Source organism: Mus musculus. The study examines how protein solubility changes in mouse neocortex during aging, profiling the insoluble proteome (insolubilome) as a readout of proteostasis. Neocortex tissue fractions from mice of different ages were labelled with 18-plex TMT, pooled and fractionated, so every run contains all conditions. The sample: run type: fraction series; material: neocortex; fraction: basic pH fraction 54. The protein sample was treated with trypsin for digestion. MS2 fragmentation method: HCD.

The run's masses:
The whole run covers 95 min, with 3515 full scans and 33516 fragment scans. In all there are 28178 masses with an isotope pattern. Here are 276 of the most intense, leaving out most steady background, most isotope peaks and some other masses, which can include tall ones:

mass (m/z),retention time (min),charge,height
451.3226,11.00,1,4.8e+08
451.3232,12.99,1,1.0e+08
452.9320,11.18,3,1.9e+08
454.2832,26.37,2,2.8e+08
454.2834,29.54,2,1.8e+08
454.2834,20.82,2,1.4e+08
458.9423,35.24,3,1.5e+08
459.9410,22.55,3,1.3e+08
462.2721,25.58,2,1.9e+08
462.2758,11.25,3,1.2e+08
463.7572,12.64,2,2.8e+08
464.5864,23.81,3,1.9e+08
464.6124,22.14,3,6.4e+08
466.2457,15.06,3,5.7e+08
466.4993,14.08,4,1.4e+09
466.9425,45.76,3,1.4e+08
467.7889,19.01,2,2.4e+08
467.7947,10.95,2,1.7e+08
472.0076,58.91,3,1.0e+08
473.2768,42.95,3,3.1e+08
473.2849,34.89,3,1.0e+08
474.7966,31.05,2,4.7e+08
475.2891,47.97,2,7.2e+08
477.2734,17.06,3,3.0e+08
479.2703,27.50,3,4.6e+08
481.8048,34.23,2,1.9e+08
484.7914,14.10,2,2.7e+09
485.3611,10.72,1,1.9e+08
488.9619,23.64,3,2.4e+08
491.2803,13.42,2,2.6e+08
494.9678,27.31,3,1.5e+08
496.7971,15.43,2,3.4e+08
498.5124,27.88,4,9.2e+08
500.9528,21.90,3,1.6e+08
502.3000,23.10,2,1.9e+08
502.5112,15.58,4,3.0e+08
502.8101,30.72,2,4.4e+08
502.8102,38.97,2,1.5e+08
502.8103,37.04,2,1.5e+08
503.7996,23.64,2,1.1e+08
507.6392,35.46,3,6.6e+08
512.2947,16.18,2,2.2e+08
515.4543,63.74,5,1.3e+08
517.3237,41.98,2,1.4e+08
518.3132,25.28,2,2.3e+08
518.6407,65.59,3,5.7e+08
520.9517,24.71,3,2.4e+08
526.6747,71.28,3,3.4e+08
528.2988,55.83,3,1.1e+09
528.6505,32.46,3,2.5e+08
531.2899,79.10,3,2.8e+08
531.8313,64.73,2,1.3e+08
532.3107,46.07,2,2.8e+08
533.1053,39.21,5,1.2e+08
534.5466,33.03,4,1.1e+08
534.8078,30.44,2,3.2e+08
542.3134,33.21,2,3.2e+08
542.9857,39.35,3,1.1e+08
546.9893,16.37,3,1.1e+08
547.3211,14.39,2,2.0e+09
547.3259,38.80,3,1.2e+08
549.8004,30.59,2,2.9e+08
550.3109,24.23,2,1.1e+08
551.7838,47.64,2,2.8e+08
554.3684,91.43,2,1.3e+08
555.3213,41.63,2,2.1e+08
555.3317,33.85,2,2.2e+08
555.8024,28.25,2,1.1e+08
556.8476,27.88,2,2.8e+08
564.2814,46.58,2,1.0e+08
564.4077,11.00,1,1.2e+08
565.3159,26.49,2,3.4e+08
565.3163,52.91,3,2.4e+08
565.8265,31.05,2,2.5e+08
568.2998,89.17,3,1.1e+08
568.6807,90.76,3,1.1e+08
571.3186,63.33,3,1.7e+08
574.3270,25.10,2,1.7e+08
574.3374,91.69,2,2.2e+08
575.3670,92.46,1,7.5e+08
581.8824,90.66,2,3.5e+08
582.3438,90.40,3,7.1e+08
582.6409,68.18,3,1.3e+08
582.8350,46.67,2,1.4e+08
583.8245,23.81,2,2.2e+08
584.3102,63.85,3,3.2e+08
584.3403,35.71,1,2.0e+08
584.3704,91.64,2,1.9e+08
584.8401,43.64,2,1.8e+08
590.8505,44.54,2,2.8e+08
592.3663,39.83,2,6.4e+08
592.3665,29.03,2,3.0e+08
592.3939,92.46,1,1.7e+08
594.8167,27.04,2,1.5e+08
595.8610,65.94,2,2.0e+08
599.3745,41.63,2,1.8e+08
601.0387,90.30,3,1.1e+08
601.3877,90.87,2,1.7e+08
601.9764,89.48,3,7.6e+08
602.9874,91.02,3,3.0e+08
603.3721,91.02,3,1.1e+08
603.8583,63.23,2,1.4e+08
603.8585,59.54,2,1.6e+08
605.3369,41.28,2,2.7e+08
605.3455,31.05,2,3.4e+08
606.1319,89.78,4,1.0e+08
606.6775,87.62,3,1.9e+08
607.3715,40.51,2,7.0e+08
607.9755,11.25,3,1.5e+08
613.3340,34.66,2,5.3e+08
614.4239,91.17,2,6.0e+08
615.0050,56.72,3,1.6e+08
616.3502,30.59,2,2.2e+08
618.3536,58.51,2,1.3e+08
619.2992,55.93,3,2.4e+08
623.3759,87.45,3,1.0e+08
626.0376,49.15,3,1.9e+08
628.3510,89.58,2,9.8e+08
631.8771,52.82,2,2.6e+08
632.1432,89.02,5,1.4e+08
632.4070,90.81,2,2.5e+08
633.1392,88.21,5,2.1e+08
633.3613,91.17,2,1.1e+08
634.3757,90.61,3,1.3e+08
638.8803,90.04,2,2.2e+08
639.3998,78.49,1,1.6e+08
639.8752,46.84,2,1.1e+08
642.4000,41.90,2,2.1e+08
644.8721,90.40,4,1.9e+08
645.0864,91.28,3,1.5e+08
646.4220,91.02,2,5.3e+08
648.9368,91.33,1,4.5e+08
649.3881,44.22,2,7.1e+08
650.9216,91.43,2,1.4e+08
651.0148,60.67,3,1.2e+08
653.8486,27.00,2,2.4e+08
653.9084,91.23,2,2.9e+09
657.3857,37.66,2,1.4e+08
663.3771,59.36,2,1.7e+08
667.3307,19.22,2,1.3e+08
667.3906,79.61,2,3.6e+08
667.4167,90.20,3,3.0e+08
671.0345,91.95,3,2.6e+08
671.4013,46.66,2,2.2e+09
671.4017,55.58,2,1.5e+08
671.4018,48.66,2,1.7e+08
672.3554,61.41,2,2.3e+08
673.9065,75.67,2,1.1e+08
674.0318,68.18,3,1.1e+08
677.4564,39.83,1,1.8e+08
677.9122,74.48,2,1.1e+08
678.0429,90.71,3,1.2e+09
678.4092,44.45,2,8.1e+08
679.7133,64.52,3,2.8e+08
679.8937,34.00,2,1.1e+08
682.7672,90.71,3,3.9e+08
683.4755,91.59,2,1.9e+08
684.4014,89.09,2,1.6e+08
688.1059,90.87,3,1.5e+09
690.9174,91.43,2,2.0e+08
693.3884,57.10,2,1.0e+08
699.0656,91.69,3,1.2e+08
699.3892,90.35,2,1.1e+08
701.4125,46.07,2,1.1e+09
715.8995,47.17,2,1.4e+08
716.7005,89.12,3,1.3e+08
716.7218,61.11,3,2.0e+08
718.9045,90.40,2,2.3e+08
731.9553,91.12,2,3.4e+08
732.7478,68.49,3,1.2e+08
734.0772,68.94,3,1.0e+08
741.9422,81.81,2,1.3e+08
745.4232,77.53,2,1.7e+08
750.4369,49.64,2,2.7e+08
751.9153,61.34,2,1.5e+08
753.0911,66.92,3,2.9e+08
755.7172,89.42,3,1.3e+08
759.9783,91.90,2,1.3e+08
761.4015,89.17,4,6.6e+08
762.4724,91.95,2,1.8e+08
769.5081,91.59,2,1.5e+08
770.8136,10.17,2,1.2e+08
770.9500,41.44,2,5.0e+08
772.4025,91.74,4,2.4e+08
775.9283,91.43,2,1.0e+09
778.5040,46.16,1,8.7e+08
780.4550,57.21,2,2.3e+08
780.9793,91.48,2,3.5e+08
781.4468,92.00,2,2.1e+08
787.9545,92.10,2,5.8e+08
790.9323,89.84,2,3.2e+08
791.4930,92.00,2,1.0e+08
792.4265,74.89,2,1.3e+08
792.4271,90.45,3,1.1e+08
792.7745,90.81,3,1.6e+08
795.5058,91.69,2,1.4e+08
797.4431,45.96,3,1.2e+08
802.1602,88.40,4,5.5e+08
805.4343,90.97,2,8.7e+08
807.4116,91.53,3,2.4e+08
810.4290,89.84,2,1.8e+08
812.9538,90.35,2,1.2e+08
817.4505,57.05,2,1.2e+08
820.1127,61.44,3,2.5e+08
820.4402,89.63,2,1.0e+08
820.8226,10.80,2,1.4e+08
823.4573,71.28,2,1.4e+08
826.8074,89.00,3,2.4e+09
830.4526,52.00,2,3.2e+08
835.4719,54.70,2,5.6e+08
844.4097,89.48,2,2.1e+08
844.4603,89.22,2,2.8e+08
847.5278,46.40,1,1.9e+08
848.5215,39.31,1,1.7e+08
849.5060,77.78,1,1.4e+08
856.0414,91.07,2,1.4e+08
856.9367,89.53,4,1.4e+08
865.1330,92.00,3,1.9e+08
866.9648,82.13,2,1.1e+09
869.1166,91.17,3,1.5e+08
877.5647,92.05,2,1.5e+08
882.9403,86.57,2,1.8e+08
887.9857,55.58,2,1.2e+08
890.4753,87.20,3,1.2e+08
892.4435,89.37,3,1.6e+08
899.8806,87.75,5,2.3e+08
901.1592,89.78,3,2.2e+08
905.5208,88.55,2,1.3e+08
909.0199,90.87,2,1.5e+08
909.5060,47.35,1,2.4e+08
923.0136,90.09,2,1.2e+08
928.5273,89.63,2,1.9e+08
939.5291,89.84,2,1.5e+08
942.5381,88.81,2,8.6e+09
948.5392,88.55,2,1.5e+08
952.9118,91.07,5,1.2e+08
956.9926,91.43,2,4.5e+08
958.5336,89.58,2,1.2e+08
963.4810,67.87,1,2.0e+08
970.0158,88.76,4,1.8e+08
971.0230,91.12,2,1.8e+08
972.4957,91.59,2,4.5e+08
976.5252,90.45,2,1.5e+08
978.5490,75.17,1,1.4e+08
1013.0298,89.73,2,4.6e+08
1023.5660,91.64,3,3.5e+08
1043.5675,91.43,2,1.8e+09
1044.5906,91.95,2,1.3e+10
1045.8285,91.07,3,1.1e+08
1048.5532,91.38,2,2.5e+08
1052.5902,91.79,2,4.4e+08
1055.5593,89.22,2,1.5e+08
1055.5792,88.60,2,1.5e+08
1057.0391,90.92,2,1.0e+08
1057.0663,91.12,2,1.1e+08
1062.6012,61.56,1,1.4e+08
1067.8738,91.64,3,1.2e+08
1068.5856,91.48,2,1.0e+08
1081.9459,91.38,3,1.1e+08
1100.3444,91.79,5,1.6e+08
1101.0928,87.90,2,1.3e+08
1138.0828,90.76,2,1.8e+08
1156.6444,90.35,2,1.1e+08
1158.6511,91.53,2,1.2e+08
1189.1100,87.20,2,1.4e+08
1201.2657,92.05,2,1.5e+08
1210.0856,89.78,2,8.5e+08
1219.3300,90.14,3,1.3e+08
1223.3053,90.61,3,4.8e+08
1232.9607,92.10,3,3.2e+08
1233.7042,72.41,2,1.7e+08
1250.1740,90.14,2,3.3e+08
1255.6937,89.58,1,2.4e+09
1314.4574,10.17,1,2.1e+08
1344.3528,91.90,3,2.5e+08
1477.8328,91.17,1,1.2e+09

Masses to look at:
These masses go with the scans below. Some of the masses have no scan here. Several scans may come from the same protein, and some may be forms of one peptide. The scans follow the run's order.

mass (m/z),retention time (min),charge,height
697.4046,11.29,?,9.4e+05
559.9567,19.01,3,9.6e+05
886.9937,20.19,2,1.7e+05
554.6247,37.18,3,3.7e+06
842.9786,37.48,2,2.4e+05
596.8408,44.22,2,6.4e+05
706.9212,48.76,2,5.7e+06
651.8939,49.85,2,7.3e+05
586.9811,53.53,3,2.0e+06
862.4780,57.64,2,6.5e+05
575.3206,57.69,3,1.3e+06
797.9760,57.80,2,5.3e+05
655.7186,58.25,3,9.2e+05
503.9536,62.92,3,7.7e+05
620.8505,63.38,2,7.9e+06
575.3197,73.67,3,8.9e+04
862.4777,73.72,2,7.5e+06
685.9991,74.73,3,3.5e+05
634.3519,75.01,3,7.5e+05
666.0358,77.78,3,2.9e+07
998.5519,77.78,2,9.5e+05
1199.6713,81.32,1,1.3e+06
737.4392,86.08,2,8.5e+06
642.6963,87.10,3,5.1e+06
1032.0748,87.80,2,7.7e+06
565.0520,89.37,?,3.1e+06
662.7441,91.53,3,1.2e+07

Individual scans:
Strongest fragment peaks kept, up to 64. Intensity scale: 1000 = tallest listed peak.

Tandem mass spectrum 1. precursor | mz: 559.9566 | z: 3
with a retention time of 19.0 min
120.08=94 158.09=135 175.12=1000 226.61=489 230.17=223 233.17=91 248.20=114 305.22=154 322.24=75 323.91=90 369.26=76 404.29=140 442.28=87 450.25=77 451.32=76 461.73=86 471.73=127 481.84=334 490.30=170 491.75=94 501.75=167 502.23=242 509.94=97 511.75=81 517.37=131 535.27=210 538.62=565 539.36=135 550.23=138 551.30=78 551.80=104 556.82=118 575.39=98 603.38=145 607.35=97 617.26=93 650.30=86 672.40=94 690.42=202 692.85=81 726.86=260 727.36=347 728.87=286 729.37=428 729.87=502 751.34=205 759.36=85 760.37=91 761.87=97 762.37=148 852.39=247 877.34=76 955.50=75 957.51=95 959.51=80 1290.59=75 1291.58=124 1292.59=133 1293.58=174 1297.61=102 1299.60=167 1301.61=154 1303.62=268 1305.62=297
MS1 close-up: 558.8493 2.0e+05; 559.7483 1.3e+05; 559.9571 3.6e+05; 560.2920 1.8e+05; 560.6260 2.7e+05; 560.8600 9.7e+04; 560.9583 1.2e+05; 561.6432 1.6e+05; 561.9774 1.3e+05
Peptide: (tmtpro)-K(tmtpro)M(ox)EDEMDR
Assignment confidence: 70%
Other possibilities: (tmtpro)-K(tmtpro)MEDEM(ox)DR, probability 15%
Annotated peaks (best match): 158.09 y1-NH3, 175.12 y1, 305.22 whole tag, 369.26 b1(2+), 538.62 precursor-CH4SO(3+), 550.23 y4

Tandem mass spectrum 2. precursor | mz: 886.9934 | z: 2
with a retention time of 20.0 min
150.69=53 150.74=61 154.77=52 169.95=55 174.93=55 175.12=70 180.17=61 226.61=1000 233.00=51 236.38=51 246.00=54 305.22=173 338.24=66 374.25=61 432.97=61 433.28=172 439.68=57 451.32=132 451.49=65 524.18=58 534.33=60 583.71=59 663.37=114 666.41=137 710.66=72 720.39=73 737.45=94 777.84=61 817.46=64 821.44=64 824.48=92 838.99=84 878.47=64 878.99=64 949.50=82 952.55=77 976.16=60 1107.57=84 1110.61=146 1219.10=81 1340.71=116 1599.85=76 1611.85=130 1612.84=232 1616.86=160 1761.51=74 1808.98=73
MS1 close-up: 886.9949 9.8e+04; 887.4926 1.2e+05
Peptide: (tmtpro)-QTEGTGASASQK(tmtpro)
Assignment confidence: 99%
Other possibilities: -
Annotated peaks: 305.22 whole tag, 433.28 b1, 451.32 y1, 534.33 b2, 663.37 b3, 666.41 y3, 720.39 b4, 737.45 y4, 821.44 b5, 824.48 y5, 878.47 b6, 949.50 b7, 952.55 y7, 1107.57 b9, 1110.61 y9, 1340.71 y11

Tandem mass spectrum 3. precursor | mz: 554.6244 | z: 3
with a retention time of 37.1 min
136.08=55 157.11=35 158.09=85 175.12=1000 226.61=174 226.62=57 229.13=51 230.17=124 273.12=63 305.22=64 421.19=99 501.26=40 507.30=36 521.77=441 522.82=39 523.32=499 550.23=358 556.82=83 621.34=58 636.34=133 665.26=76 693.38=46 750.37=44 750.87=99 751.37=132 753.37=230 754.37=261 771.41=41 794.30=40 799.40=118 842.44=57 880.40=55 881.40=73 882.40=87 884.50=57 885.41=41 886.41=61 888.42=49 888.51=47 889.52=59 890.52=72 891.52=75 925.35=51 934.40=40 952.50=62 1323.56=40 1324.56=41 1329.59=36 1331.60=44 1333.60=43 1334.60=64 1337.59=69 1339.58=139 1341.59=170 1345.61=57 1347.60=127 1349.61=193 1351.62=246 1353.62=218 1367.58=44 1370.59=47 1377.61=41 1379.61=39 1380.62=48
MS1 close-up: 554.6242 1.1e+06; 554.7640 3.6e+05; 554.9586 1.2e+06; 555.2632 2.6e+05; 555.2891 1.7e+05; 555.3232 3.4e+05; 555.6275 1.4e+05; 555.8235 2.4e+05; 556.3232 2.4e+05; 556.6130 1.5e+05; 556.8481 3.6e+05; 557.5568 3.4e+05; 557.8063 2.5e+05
Peptide: (tmtpro)-K(tmtpro)MEDEMDR
Assignment confidence: 99%
Other possibilities: -
Annotated peaks: 157.11 y1-H2O, 158.09 y1-NH3, 175.12 y1, 273.12 y2-NH3, 305.22 whole tag, 421.19 y3, 550.23 y4, 556.82 b4(2+), 621.34 b5(2+), 665.26 y5, 794.30 y6, 925.35 y7

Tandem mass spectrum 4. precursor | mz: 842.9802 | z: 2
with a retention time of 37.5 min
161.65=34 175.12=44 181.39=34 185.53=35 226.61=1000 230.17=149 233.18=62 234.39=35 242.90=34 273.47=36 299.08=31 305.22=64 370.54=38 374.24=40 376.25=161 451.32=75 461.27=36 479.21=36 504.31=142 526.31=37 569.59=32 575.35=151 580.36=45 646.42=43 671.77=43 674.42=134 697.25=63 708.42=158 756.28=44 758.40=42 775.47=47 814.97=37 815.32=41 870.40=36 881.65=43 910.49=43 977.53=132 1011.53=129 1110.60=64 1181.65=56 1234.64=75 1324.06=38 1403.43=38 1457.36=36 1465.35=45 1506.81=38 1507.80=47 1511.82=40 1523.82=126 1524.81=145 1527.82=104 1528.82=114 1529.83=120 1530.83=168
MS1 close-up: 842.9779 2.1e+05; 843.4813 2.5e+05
Peptide: (tmtpro)-AQAVTSDQEK(tmtpro)
Assignment confidence: 99%
Other possibilities: -
Annotated peaks: 305.22 whole tag, 376.25 b1, 451.32 y1, 504.31 b2, 575.35 b3, 580.36 y2, 646.42 a4, 674.42 b4, 708.42 y3, 775.47 b5, 910.49 y5, 977.53 b7, 1011.53 y6, 1110.60 y7, 1181.65 y8, 1234.64 b9

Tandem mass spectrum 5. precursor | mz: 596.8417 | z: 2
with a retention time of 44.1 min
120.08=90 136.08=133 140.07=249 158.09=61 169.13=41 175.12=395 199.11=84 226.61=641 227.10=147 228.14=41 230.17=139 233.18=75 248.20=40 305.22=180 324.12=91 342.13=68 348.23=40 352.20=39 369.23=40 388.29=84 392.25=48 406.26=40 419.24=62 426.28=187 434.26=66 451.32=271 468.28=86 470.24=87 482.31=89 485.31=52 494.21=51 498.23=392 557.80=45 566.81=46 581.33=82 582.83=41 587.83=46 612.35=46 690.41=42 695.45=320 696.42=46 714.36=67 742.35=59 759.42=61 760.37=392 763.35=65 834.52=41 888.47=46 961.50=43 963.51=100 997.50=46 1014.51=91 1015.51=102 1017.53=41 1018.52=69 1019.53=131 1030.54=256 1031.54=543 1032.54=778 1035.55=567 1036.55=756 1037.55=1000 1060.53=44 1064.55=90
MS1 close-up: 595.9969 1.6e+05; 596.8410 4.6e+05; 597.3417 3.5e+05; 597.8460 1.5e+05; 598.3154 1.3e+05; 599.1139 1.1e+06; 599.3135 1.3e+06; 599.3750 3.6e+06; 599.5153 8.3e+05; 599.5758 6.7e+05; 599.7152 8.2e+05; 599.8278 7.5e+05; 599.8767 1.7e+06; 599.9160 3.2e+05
Peptide: (ac)-PSDRPFK(tmtpro)
Assignment confidence: 98%
Other possibilities: -
Annotated peaks: 120.08 imm(F), 140.07 b1, 199.11 a2, 227.10 b2, 305.22 whole tag, 324.12 b3-H2O, 342.13 b3, 426.28 y4(2+), 451.32 y1, 470.24 a4, 498.23 b4, 587.83 precursor-H2O(2+), 695.45 y3, 714.36 a6, 742.35 b6, 834.52 y4-NH3

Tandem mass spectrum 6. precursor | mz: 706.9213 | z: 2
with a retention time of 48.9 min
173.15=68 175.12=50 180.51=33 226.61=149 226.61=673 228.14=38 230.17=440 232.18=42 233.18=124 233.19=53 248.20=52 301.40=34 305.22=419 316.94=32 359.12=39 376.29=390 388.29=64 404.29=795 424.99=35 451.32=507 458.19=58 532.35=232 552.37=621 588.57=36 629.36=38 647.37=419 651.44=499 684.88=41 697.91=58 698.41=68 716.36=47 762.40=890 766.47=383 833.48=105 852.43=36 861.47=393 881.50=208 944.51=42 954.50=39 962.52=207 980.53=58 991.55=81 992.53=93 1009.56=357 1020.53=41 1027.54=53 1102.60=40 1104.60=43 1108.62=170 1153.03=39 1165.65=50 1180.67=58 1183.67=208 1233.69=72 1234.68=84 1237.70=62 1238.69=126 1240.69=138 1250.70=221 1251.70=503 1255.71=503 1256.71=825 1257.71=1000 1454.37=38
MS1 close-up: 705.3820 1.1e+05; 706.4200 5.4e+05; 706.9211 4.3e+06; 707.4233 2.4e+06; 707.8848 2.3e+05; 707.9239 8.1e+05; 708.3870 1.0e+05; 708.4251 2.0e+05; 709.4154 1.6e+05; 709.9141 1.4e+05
Peptide: (tmtpro)-VQDDVTK(tmtpro)
Assignment confidence: 99%
Other possibilities: -
Annotated peaks: 305.22 whole tag, 359.12 int. QDD, 376.29 a1, 404.29 b1, 451.32 y1, 458.19 int. QDDV, 532.35 b2, 552.37 y2, 629.36 b3-H2O, 647.37 b3, 651.44 y3, 697.91 precursor-H2O(2+), 698.41 precursor-NH3(2+), 762.40 b4, 766.47 y4, 833.48 a5, 861.47 b5, 881.50 y5, 944.51 b6-H2O, 962.52 b6, 991.55 y6-H2O, 992.53 y6-NH3, 1009.56 y6

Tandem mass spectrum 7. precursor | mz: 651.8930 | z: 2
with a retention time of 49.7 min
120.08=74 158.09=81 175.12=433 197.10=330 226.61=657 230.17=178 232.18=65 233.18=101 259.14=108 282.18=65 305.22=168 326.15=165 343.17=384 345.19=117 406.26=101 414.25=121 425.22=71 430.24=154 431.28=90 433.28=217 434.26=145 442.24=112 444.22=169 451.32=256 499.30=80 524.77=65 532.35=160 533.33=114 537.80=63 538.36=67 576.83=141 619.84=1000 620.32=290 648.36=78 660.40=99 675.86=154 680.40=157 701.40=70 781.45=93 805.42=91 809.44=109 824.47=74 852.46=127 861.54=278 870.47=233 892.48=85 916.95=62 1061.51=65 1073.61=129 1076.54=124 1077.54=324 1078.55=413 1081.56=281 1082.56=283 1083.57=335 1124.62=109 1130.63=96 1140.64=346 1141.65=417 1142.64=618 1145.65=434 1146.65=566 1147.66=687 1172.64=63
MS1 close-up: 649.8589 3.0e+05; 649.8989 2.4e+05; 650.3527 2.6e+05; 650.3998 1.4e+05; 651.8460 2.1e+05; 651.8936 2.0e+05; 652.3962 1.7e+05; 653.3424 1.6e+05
Peptide: (ac)-SGRVPLAEK(tmtpro)
Assignment confidence: 90%
Other possibilities: -
Annotated peaks: 305.22 whole tag, 326.15 b3-NH3, 343.17 b3, 414.25 a4, 425.22 b4-NH3, 431.28 y5(2+), 442.24 b4, 451.32 y1, 824.47 a8, 852.46 b8, 861.54 y5

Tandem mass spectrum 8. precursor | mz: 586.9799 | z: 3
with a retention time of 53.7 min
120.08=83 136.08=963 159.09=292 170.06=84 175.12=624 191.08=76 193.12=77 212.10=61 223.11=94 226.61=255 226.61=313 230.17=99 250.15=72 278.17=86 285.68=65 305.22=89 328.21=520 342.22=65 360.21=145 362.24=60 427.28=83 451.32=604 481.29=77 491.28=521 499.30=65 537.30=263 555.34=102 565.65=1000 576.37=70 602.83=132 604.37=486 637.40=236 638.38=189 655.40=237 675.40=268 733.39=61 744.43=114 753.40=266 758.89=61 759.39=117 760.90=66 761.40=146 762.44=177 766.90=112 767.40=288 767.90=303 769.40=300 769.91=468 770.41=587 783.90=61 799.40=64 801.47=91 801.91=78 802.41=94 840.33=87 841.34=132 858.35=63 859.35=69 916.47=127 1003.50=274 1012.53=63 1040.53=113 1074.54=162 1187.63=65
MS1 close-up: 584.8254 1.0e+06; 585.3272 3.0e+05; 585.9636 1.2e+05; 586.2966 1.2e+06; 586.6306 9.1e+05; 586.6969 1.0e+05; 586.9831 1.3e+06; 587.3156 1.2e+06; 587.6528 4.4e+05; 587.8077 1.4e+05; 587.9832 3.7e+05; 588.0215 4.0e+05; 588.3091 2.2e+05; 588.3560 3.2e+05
Peptide: (tmtpro)-GELASYDM(ox)QLRR
Assignment confidence: 99%
Other possibilities: -
Annotated peaks: 136.08 imm(Y), 175.12 y1, 278.17 y4-NH3(2+), 305.22 whole tag, 328.21 y5-CH4SO(2+), 360.21 y5(2+), 362.24 b1, 427.28 y3-NH3, 491.28 b2, 555.34 y4-NH3, 565.65 precursor-CH4SO(3+), 576.37 a3, 604.37 b3, 655.40 y5-CH4SO, 675.40 b4, 744.43 b5-H2O, 762.44 b5, 783.90 b11-H2O(2+), 1012.53 a7, 1040.53 b7

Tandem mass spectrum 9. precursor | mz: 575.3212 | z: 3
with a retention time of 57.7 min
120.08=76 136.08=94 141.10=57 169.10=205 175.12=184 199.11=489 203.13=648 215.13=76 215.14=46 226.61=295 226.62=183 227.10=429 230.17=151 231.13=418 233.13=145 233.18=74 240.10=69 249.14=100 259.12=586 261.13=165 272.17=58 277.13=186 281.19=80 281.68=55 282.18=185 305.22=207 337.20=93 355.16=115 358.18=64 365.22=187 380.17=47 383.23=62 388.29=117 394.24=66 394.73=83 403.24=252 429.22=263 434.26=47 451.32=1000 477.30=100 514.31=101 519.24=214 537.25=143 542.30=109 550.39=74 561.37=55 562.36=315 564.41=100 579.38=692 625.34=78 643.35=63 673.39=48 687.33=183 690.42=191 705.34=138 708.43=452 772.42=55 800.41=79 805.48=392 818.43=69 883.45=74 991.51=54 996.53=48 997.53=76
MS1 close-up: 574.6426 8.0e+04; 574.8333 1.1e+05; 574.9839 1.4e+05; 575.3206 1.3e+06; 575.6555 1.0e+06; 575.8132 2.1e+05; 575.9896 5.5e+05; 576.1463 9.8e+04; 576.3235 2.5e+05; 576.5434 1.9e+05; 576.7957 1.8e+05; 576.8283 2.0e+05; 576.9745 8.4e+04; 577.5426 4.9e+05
Peptide: (ac)-PHPYPALTPEQK(tmtpro)
Assignment confidence: 99%
Other possibilities: -
Annotated peaks: 136.08 imm(Y), 141.10 int. PA-CO, 169.10 int. PA, 199.11 int. TP, 215.14 int. LT, 227.10 int. PE, 233.13 int. PY-CO, 249.14 a2, 259.12 b2-H2O, 261.13 int. PY, 277.13 b2, 281.68 y2-NH3(2+), 282.18 int. PAL, 305.22 whole tag, 355.16 int. PEQ, 358.18 int. PYP, 383.23 int. PALT, 394.24 y4-H2O(2+), 394.73 y4-NH3(2+), 403.24 y4(2+), 429.22 int. PYPA, 451.32 y1, 519.24 b4-H2O, 537.25 b4, 542.30 int. PYPAL, 561.37 y2-H2O, 562.36 y2-NH3, 579.38 y2, 643.35 int. PYPALT, 687.33 b6-H2O, 690.42 y3-H2O, 705.34 b6, 708.43 y3, 800.41 b7-H2O, 805.48 y4, 818.43 b7

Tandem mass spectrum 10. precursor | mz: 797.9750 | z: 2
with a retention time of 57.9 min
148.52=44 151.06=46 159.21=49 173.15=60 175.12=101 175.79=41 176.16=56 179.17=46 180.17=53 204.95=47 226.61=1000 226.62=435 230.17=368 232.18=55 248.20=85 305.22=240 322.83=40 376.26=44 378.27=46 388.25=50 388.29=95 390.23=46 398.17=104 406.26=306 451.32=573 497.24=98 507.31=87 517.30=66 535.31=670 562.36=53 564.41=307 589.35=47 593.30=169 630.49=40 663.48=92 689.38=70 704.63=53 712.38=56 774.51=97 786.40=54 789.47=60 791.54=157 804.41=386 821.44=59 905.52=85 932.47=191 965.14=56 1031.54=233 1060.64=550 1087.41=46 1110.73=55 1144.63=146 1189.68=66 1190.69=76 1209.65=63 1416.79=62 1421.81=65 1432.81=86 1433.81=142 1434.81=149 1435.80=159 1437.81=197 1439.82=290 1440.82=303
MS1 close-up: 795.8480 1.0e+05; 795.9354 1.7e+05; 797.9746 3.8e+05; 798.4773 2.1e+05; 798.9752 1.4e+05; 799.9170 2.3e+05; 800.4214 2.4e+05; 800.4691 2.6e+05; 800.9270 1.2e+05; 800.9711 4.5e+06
Peptide: (tmtpro)-TEPGDQVIK(tmtpro)
Assignment confidence: 99%
Other possibilities: -
Annotated peaks: 305.22 whole tag, 378.27 a1, 398.17 int. PGDQ, 406.26 b1, 451.32 y1, 497.24 int. PGDQV, 507.31 a2, 517.30 b2-H2O, 535.31 b2, 564.41 y2, 663.48 y3, 689.38 b4, 774.51 y4-NH3, 786.40 b5-H2O, 789.47 precursor-NH3(2+), 791.54 y4, 804.41 b5, 932.47 b6, 1031.54 b7, 1060.64 y7, 1144.63 b8, 1189.68 y8, 1190.69 y8 13C

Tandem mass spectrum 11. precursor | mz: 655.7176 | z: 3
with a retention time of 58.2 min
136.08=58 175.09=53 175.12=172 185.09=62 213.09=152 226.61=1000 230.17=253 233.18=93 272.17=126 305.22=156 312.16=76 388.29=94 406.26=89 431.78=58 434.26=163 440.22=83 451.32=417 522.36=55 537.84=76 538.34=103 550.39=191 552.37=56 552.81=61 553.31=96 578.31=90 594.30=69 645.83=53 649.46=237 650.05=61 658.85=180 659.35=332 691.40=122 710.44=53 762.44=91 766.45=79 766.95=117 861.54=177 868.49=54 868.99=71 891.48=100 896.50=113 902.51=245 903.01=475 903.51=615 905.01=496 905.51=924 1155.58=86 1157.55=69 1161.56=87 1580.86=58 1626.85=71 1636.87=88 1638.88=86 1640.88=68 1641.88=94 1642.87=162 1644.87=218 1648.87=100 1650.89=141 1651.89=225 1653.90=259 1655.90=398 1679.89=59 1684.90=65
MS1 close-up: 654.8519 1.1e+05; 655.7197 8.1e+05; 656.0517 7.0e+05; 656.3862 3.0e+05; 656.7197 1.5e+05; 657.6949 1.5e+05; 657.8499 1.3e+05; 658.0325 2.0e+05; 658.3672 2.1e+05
Peptide: (tmtpro)-EGSLAEGRPDVVK(tmtpro)
Assignment confidence: 99%
Other possibilities: -
Annotated peaks: 305.22 whole tag, 406.26 a1, 434.26 b1, 451.32 y1, 537.84 y7(2+), 550.39 y2, 552.81 b8(2+), 578.31 b3, 649.46 y3, 658.85 b10(2+), 691.40 b4, 762.44 b5, 766.45 y12(2+), 766.95 y12(2+) 13C, 861.54 y5, 891.48 b6

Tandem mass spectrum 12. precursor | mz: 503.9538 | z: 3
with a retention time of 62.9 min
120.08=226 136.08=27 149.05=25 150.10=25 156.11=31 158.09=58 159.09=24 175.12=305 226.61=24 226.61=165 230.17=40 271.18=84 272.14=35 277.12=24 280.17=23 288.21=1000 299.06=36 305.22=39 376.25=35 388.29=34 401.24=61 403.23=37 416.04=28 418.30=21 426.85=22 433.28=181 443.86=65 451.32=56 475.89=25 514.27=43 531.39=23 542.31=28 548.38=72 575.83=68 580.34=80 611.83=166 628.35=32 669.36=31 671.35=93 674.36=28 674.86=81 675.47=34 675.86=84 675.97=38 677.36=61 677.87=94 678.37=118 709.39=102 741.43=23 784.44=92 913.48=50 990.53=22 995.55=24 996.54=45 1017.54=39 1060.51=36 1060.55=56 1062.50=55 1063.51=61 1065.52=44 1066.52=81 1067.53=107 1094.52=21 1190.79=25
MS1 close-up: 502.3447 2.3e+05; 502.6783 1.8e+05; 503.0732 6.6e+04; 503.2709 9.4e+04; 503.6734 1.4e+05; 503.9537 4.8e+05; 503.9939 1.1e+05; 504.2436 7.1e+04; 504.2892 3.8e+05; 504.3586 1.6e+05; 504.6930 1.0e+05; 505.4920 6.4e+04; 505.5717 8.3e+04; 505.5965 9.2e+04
Peptide: (tmtpro)-QFEIERDLR
Assignment confidence: 99%
Other possibilities: -
Annotated peaks: 120.08 imm(F), 158.09 y1-NH3, 175.12 y1, 271.18 y2-NH3, 272.14 int. RD, 277.12 int. FE, 280.17 y4(2+), 288.21 y2, 305.22 whole tag, 401.24 y6(2+), 403.23 y3, 433.28 b1, 514.27 int. IERD, 542.31 y4-NH3, 580.34 b2, 611.83 b7(2+), 671.35 y5-NH3, 709.39 b3, 784.44 y6-NH3, 913.48 y7-NH3, 1060.55 y8-NH3

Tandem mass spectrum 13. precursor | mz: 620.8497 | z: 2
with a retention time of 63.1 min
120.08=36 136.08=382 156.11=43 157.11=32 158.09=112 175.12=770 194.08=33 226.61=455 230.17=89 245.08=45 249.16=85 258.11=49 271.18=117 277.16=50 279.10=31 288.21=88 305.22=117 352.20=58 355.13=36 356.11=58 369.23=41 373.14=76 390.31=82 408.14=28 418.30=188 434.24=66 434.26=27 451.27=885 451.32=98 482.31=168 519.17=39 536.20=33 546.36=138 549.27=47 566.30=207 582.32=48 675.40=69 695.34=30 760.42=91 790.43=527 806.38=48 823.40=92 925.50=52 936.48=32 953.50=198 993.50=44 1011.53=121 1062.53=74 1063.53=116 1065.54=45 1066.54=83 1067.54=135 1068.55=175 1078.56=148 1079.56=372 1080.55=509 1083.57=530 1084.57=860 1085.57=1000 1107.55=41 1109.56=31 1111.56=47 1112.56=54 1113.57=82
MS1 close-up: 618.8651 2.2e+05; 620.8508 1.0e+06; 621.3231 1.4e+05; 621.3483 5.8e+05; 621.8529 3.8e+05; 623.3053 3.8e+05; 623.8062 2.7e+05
Peptide: (tmtpro)-IQEDYLR
Assignment confidence: 99%
Other possibilities: -
Annotated peaks: 136.08 imm(Y), 157.11 y1-H2O, 158.09 y1-NH3, 175.12 y1, 271.18 y2-NH3, 288.21 y2, 305.22 whole tag, 355.13 int. QED-H2O, 373.14 int. QED, 390.31 a1, 408.14 int. EDY, 418.30 b1, 434.24 y3-NH3, 451.27 y3, 536.20 int. QEDY, 546.36 b2, 549.27 y4-NH3, 566.30 y4, 675.40 b3, 695.34 y5, 790.43 b4, 806.38 y6-NH3, 823.40 y6, 925.50 a5, 953.50 b5

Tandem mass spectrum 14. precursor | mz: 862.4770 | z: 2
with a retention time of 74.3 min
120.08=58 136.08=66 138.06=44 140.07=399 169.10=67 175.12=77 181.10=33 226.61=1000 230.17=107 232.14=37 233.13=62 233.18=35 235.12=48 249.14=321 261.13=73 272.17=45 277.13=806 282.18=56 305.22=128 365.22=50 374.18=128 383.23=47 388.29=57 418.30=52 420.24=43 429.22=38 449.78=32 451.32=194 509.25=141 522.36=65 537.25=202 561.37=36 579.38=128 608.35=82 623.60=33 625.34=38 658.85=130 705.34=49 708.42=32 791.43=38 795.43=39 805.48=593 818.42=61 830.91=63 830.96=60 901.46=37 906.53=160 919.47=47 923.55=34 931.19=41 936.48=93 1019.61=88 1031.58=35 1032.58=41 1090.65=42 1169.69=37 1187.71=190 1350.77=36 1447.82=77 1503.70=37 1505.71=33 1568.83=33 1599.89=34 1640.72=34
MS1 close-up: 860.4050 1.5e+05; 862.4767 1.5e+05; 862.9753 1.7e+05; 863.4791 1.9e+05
The same neutral mass as scan 9, at another charge, but 17 min later. Shared peaks include that scan's b2, b4, b6, b7, y1, y2, y3 and y4.
Peptide: (ac)-PHPYPALTPEQK(tmtpro)
Assignment confidence: 99%
Other possibilities: -
Annotated peaks: 136.08 imm(Y), 140.07 b1, 169.10 int. PA, 233.13 int. PY-CO, 235.12 int. HP, 249.14 a2, 261.13 int. PY, 277.13 b2, 282.18 int. PAL, 305.22 whole tag, 374.18 b3, 383.23 int. PALT, 429.22 int. PYPA, 451.32 y1, 509.25 a4, 537.25 b4, 561.37 y2-H2O, 579.38 y2, 705.34 b6, 708.42 y3, 805.48 y4, 818.42 b7, 901.46 b8-H2O, 906.53 y5, 919.47 b8, 1019.61 y6, 1090.65 y7, 1169.69 y8-H2O, 1187.71 y8, 1350.77 y9, 1447.82 y10

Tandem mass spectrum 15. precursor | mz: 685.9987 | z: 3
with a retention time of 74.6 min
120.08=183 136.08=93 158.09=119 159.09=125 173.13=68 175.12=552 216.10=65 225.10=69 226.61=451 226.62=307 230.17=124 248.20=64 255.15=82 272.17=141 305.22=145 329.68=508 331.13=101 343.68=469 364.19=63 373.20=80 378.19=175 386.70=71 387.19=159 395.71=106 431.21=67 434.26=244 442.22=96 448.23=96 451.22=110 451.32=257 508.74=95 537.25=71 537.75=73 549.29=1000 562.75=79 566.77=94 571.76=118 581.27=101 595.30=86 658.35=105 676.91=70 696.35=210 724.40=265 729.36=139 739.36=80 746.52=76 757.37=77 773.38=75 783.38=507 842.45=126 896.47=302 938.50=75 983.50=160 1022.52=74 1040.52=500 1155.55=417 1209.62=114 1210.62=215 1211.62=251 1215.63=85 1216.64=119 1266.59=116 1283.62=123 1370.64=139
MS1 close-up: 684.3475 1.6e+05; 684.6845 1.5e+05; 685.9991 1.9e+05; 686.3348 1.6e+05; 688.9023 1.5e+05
Peptide: (tmtpro)-EDHSQDGSLSTFSWR
Assignment confidence: 99%
Other possibilities: -
Annotated peaks: 120.08 imm(F), 158.09 y1-NH3, 159.09 imm(W), 175.12 y1, 216.10 int. SQ, 225.10 int. HS, 305.22 whole tag, 331.13 int. SQD, 343.68 b3(2+), 378.19 b4-H2O(2+), 387.19 b4(2+), 431.21 y3-NH3, 434.26 b1, 442.22 b5-H2O(2+), 448.23 y3, 451.22 b5(2+), 508.74 b6(2+), 537.25 b7(2+), 537.75 b7(2+) 13C, 549.29 b2, 571.76 b8-H2O(2+), 595.30 y4, 658.35 a3, 696.35 y5, 773.38 b4, 783.38 y6, 896.47 y7, 983.50 y8, 1022.52 y9-H2O, 1040.52 y9, 1155.55 y10, 1266.59 y11-NH3, 1283.62 y11, 1370.64 y12

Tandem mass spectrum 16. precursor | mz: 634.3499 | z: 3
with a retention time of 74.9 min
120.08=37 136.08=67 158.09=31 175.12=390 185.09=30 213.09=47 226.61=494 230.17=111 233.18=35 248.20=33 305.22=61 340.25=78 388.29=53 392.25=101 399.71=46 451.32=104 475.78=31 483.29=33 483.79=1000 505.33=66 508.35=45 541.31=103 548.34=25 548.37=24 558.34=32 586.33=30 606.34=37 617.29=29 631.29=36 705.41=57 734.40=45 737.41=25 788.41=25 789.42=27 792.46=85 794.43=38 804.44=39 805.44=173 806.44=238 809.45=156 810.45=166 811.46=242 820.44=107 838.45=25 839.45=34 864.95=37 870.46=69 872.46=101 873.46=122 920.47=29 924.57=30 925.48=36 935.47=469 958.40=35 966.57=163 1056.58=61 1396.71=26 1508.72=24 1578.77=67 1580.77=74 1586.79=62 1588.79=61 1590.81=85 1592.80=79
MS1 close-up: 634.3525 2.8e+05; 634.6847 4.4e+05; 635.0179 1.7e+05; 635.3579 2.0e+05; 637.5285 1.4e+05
Peptide: (tmtpro)-SIEADDPFK(tmtpro)DR
Assignment confidence: 99%
Other possibilities: -
Annotated peaks: 120.08 imm(F), 158.09 y1-NH3, 175.12 y1, 185.09 int. DP-CO, 213.09 int. DP, 305.22 whole tag, 392.25 b1, 483.79 y5(2+), 505.33 b2, 541.31 y6(2+), 548.34 int. K(tmtpro)D, 705.41 b4, 792.46 int. DPFK(tmtpro), 820.44 b5, 935.47 b6, 966.57 y5, 1396.71 y9

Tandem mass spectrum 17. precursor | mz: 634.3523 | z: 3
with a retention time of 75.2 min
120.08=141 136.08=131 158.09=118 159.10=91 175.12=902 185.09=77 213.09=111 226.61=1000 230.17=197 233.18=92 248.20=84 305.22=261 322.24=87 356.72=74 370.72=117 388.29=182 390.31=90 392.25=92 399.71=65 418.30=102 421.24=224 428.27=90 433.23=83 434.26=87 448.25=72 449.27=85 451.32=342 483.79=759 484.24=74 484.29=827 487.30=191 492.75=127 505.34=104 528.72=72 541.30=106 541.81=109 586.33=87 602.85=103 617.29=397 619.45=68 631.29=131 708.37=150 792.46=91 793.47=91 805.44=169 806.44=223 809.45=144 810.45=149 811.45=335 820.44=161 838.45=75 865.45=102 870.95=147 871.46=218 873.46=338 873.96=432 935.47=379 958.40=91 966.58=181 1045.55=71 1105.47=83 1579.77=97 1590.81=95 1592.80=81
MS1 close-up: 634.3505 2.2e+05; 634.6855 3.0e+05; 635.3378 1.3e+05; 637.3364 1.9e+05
The same precursor as scan 16 and at about the same time. Shared peaks include scan 16's b1, b2, b5, b6, y1, y5, y5(2+) and y6(2+).
Peptide: (tmtpro)-SIEADDPFK(tmtpro)DR
Assignment confidence: 99%
Other possibilities: -
Annotated peaks: 120.08 imm(F), 158.09 y1-NH3, 175.12 y1, 305.22 whole tag, 392.25 b1, 483.79 y5(2+), 484.29 y5(2+) 13C, 505.34 b2, 541.30 y6(2+), 541.81 y6(2+) 13C, 792.46 int. DPFK(tmtpro), 793.47 int. DPFK(tmtpro) 13C, 820.44 b5, 935.47 b6, 966.58 y5

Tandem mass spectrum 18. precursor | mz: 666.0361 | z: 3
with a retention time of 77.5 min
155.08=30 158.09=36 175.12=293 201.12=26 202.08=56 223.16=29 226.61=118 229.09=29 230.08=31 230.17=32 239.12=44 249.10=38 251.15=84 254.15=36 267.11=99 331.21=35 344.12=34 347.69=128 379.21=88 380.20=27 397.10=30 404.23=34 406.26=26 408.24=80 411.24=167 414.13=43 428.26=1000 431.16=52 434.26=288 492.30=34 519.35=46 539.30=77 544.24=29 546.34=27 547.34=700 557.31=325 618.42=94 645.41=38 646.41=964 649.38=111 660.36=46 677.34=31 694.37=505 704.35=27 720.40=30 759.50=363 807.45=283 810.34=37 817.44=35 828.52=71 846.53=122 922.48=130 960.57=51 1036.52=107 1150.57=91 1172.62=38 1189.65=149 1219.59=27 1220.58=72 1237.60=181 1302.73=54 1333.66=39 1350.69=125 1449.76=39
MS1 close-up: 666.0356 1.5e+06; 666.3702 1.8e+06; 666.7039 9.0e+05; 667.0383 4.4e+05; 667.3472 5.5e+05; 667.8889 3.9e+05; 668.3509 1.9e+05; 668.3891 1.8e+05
Peptide: (tmtpro)-ELVLSNNDLHEPGVR
Assignment confidence: 99%
Other possibilities: -
Annotated peaks: 155.08 int. PG, 158.09 y1-NH3, 175.12 y1, 201.12 int. LS, 202.08 int. SN, 223.16 int. LH-CO, 229.09 int. NN, 230.08 int. ND, 239.12 int. HE-CO, 249.10 int. HE-H2O, 251.15 int. LH, 254.15 int. PGV, 267.11 int. HE, 331.21 y3, 344.12 int. NND, 347.69 y6(2+), 380.20 int. LHE, 404.23 y7(2+), 406.26 a1, 411.24 y4-NH3, 428.26 y4, 431.16 int. SNND, 434.26 b1, 519.35 a2, 539.30 y5-H2O, 547.34 b2, 557.31 y5, 618.42 a3, 646.41 b3, 660.36 precursor-NH3(3+), 677.34 y6-NH3, 694.37 y6, 720.40 b10(2+), 759.50 b4, 807.45 y7, 828.52 b5-H2O, 846.53 b5, 922.48 y8, 960.57 b6, 1036.52 y9, 1150.57 y10, 1172.62 b8-NH3, 1189.65 b8, 1219.59 y11-H2O, 1220.58 y11-NH3, 1237.60 y11, 1302.73 b9, 1333.66 y12-NH3, 1350.69 y12, 1449.76 y13

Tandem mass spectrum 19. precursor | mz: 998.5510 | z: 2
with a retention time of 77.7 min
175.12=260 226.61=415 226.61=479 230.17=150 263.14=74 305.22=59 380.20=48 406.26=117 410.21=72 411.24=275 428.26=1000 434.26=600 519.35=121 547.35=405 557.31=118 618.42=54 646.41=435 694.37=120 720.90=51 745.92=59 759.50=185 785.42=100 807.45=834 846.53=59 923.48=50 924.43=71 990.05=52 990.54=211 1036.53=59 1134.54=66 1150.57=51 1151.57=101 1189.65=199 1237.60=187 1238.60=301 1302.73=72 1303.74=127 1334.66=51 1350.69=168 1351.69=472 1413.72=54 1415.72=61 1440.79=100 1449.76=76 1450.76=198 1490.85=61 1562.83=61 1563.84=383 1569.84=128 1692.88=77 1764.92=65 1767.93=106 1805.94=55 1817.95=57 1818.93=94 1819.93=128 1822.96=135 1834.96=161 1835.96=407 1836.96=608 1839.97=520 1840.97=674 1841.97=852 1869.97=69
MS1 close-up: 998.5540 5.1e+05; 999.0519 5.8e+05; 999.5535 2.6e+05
The same neutral mass as scan 18, at another charge and at about the same time. Shared peaks include that scan's y5, y6, y7, y9, y10, y11, y12 and y13.
Peptide: (tmtpro)-ELVLSNNDLHEPGVR
Assignment confidence: 99%
Other possibilities: -
Annotated peaks: 175.12 y1, 305.22 whole tag, 380.20 int. LHE, 406.26 a1, 411.24 y4-NH3, 428.26 y4, 434.26 b1, 519.35 a2, 547.35 b2, 557.31 y5, 618.42 a3, 646.41 b3, 694.37 y6, 759.50 b4, 807.45 y7, 846.53 b5, 1036.53 y9, 1150.57 y10, 1189.65 b8, 1237.60 y11, 1302.73 b9, 1350.69 y12, 1449.76 y13, 1562.83 y14

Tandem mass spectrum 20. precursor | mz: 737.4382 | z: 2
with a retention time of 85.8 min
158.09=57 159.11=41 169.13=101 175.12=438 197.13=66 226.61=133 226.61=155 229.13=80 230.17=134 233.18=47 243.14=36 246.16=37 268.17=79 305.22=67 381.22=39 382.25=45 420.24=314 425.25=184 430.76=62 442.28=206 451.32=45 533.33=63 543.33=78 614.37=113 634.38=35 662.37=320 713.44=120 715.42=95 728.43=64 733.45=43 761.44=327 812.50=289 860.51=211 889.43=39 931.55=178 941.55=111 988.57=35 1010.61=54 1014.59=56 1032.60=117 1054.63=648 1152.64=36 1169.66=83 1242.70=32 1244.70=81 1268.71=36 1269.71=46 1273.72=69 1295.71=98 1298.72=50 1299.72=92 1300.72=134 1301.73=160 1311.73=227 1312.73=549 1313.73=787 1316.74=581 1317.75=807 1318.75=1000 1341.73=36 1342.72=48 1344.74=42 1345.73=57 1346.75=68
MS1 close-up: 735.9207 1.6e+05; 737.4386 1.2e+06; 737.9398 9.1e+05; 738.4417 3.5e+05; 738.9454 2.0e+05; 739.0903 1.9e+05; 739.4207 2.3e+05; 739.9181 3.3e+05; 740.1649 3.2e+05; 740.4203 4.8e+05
Peptide: (tmtpro)-DLEVVATPVAR
Assignment confidence: 99%
Other possibilities: -
Annotated peaks: 158.09 y1-NH3, 175.12 y1, 229.13 y2-NH3, 246.16 y2, 268.17 int. PVA, 305.22 whole tag, 420.24 b1, 425.25 y4-NH3, 442.28 y4, 533.33 b2, 543.33 y5, 614.37 y6, 634.38 a3, 662.37 b3, 713.44 y7, 728.43 precursor-H2O(2+), 733.45 a4, 761.44 b4, 812.50 y8, 860.51 b5, 931.55 b6, 941.55 y9, 1014.59 b7-H2O, 1032.60 b7, 1054.63 y10

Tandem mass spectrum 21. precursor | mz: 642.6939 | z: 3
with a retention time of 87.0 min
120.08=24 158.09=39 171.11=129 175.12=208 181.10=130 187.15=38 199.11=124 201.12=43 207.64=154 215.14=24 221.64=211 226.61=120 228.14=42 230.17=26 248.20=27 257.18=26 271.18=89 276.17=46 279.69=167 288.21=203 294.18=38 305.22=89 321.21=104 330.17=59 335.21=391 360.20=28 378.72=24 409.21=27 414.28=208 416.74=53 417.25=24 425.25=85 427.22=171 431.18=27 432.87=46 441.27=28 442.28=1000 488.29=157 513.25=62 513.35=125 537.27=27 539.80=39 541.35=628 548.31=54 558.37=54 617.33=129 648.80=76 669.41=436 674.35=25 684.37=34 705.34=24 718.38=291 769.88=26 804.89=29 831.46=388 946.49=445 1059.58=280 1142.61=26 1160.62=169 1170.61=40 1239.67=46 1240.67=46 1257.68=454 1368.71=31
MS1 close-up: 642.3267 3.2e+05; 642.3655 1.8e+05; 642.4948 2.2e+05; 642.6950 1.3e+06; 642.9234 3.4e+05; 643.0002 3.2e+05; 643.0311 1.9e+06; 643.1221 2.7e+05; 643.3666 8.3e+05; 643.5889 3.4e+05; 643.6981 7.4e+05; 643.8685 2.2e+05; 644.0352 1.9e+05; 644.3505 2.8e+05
Peptide: (tmtpro)-HVQPTLDLTEAELR
Assignment confidence: 99%
Other possibilities: -
Annotated peaks: 158.09 y1-NH3, 171.11 int. PT-CO, 175.12 y1, 181.10 int. PT-H2O, 187.15 int. TL-CO, 199.11 int. PT, 215.14 int. TL, 221.64 b1(2+), 228.14 int. VQ, 271.18 b2(2+), 288.21 y2, 305.22 whole tag, 330.17 int. TLD, 335.21 b3(2+), 414.28 a1, 417.25 y3, 425.25 b5-H2O(2+), 427.22 int. PTLD, 431.18 int. TEAE, 442.28 b1, 488.29 y4, 513.35 a2, 539.80 b7-NH3(2+), 541.35 b2, 548.31 b7(2+), 617.33 y5, 669.41 b3, 684.37 y12-H2O(2+), 718.38 y6, 831.46 y7, 946.49 y8, 1059.58 y9, 1142.61 y10-H2O, 1160.62 y10, 1239.67 y11-H2O, 1240.67 y11-H2O 13C, 1257.68 y11, 1368.71 y12-NH3

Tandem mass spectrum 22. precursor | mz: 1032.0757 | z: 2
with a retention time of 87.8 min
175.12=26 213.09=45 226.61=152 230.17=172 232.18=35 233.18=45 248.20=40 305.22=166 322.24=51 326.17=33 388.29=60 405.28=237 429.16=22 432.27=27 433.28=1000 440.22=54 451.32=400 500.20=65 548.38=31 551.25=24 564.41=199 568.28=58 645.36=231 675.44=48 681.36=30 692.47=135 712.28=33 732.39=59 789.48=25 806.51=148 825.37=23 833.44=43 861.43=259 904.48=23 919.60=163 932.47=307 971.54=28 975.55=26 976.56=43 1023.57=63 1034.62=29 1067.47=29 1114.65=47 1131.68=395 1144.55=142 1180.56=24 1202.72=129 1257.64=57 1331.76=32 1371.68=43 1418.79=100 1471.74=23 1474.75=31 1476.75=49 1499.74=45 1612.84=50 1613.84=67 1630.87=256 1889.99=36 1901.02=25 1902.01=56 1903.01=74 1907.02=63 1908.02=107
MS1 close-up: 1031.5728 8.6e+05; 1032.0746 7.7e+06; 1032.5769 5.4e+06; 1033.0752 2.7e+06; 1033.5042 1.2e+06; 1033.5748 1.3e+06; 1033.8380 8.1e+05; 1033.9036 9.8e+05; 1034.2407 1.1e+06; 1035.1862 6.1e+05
Peptide: (tmtpro)-QPDSEAPDLNQLK(tmtpro)
Assignment confidence: 99%
Other possibilities: -
Annotated peaks: 213.09 int. PD, 305.22 whole tag, 326.17 int. PDL, 405.28 a1, 429.16 int. PDSE, 433.28 b1, 440.22 int. PDLN, 451.32 y1, 500.20 int. PDSEA, 564.41 y2, 568.28 int. PDLNQ, 645.36 b3, 675.44 y3-NH3, 681.36 int. PDLNQL, 692.47 y3, 732.39 b4, 789.48 y4-NH3, 806.51 y4, 833.44 a5, 861.43 b5, 904.48 a6, 919.60 y5, 932.47 b6, 1023.57 precursor-NH3(2+), 1034.62 y6, 1114.65 y7-NH3, 1131.68 y7, 1144.55 b8, 1202.72 y8, 1257.64 b9, 1331.76 y9, 1371.68 b10, 1418.79 y10, 1471.74 a11, 1499.74 b11, 1613.84 y12-NH3, 1630.87 y12

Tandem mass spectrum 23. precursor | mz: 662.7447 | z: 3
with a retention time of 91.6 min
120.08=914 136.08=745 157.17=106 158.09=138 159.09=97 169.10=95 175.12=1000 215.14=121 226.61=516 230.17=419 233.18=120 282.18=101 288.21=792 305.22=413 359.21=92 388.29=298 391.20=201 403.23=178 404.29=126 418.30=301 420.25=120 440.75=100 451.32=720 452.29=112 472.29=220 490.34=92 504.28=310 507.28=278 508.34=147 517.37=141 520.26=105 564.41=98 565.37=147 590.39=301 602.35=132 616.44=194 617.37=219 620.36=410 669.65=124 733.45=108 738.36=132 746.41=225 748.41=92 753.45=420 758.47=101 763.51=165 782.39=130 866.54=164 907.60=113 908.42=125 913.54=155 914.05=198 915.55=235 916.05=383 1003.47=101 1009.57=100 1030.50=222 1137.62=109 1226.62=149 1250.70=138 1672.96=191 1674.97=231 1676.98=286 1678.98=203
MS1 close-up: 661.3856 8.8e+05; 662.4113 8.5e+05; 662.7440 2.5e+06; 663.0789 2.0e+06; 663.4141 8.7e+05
Peptide: (tmtpro)-K(tmtpro)LQFLFELPSR
Assignment confidence: 90%
Other possibilities: -
Annotated peaks: 120.08 imm(F), 158.09 y1-NH3, 175.12 y1, 305.22 whole tag, 359.21 y3, 472.29 y4, 748.41 y6

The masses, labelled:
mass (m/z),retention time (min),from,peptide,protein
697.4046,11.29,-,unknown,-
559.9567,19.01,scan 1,(tmtpro)-K(tmtpro)M(ox)EDEMDR (site uncertain),Vps51
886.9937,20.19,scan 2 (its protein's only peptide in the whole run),(tmtpro)-QTEGTGASASQK(tmtpro),Nbr1 (rests on one peptide)
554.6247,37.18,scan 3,(tmtpro)-K(tmtpro)MEDEMDR,Vps51
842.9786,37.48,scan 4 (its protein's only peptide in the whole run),(tmtpro)-AQAVTSDQEK(tmtpro),Ric3 (rests on one peptide)
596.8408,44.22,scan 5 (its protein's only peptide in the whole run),(ac)-PSDRPFK(tmtpro),Map1lc3a (rests on one peptide)
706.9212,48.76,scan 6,(tmtpro)-VQDDVTK(tmtpro),Trnt1
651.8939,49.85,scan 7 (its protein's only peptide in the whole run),(ac)-SGRVPLAEK(tmtpro),Brd3os (rests on one peptide)
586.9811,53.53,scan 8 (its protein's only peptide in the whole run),(tmtpro)-GELASYDM(ox)QLRR,Idh3b (rests on one peptide)
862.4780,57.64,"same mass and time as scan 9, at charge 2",(ac)-PHPYPALTPEQK(tmtpro),Aldoa
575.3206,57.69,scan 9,(ac)-PHPYPALTPEQK(tmtpro),Aldoa
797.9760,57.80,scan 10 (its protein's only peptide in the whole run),(tmtpro)-TEPGDQVIK(tmtpro),Per1 (rests on one peptide)
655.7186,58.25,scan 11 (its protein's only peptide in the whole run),(tmtpro)-EGSLAEGRPDVVK(tmtpro),Bcar3 (rests on one peptide)
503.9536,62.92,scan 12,(tmtpro)-QFEIERDLR,Cfdp1
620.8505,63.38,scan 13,(tmtpro)-IQEDYLR,Trnt1 (or a close relative)
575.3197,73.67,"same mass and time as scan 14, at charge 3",(ac)-PHPYPALTPEQK(tmtpro),Aldoa
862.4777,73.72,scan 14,(ac)-PHPYPALTPEQK(tmtpro),Aldoa
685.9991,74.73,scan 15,(tmtpro)-EDHSQDGSLSTFSWR,Cspg4
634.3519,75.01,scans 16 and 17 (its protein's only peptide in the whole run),(tmtpro)-SIEADDPFK(tmtpro)DR,Smoc1 (rests on one peptide)
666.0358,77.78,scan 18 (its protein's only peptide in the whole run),(tmtpro)-ELVLSNNDLHEPGVR,Rnh1 (rests on one peptide)
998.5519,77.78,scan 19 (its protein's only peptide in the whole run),(tmtpro)-ELVLSNNDLHEPGVR,Rnh1 (rests on one peptide)
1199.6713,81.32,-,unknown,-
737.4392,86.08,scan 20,(tmtpro)-DLEVVATPVAR,Mrps30
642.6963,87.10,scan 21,(tmtpro)-HVQPTLDLTEAELR,Cspg4
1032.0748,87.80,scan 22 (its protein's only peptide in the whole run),(tmtpro)-QPDSEAPDLNQLK(tmtpro),RIKEN cDNA 2900026A02 gene (A0A1D5RLN6) (rests on one peptide)
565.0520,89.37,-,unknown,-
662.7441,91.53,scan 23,(tmtpro)-K(tmtpro)LQFLFELPSR,Vps51

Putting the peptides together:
- Scans 1, 3 and 23: 2 peptides of Vacuolar protein sorting-associated protein 51 homolog (Vps51, Q3UVL4). These scans cover residues 131-138 and 176-186 of its 782 residues.
- Scans 6 and 13: 2 peptides of CCA tRNA nucleotidyltransferase 1, mitochondrial (Trnt1, Q8K1J6). These scans cover residues 191-197 and 302-308 of its 434 residues. 1 of the peptides could also come from a close relative.
- Scans 15 and 21: 2 peptides of Chondroitin sulfate proteoglycan 4 (Cspg4, Q8VHY0). These scans cover residues 452-465 and 1414-1428 of its 2327 residues.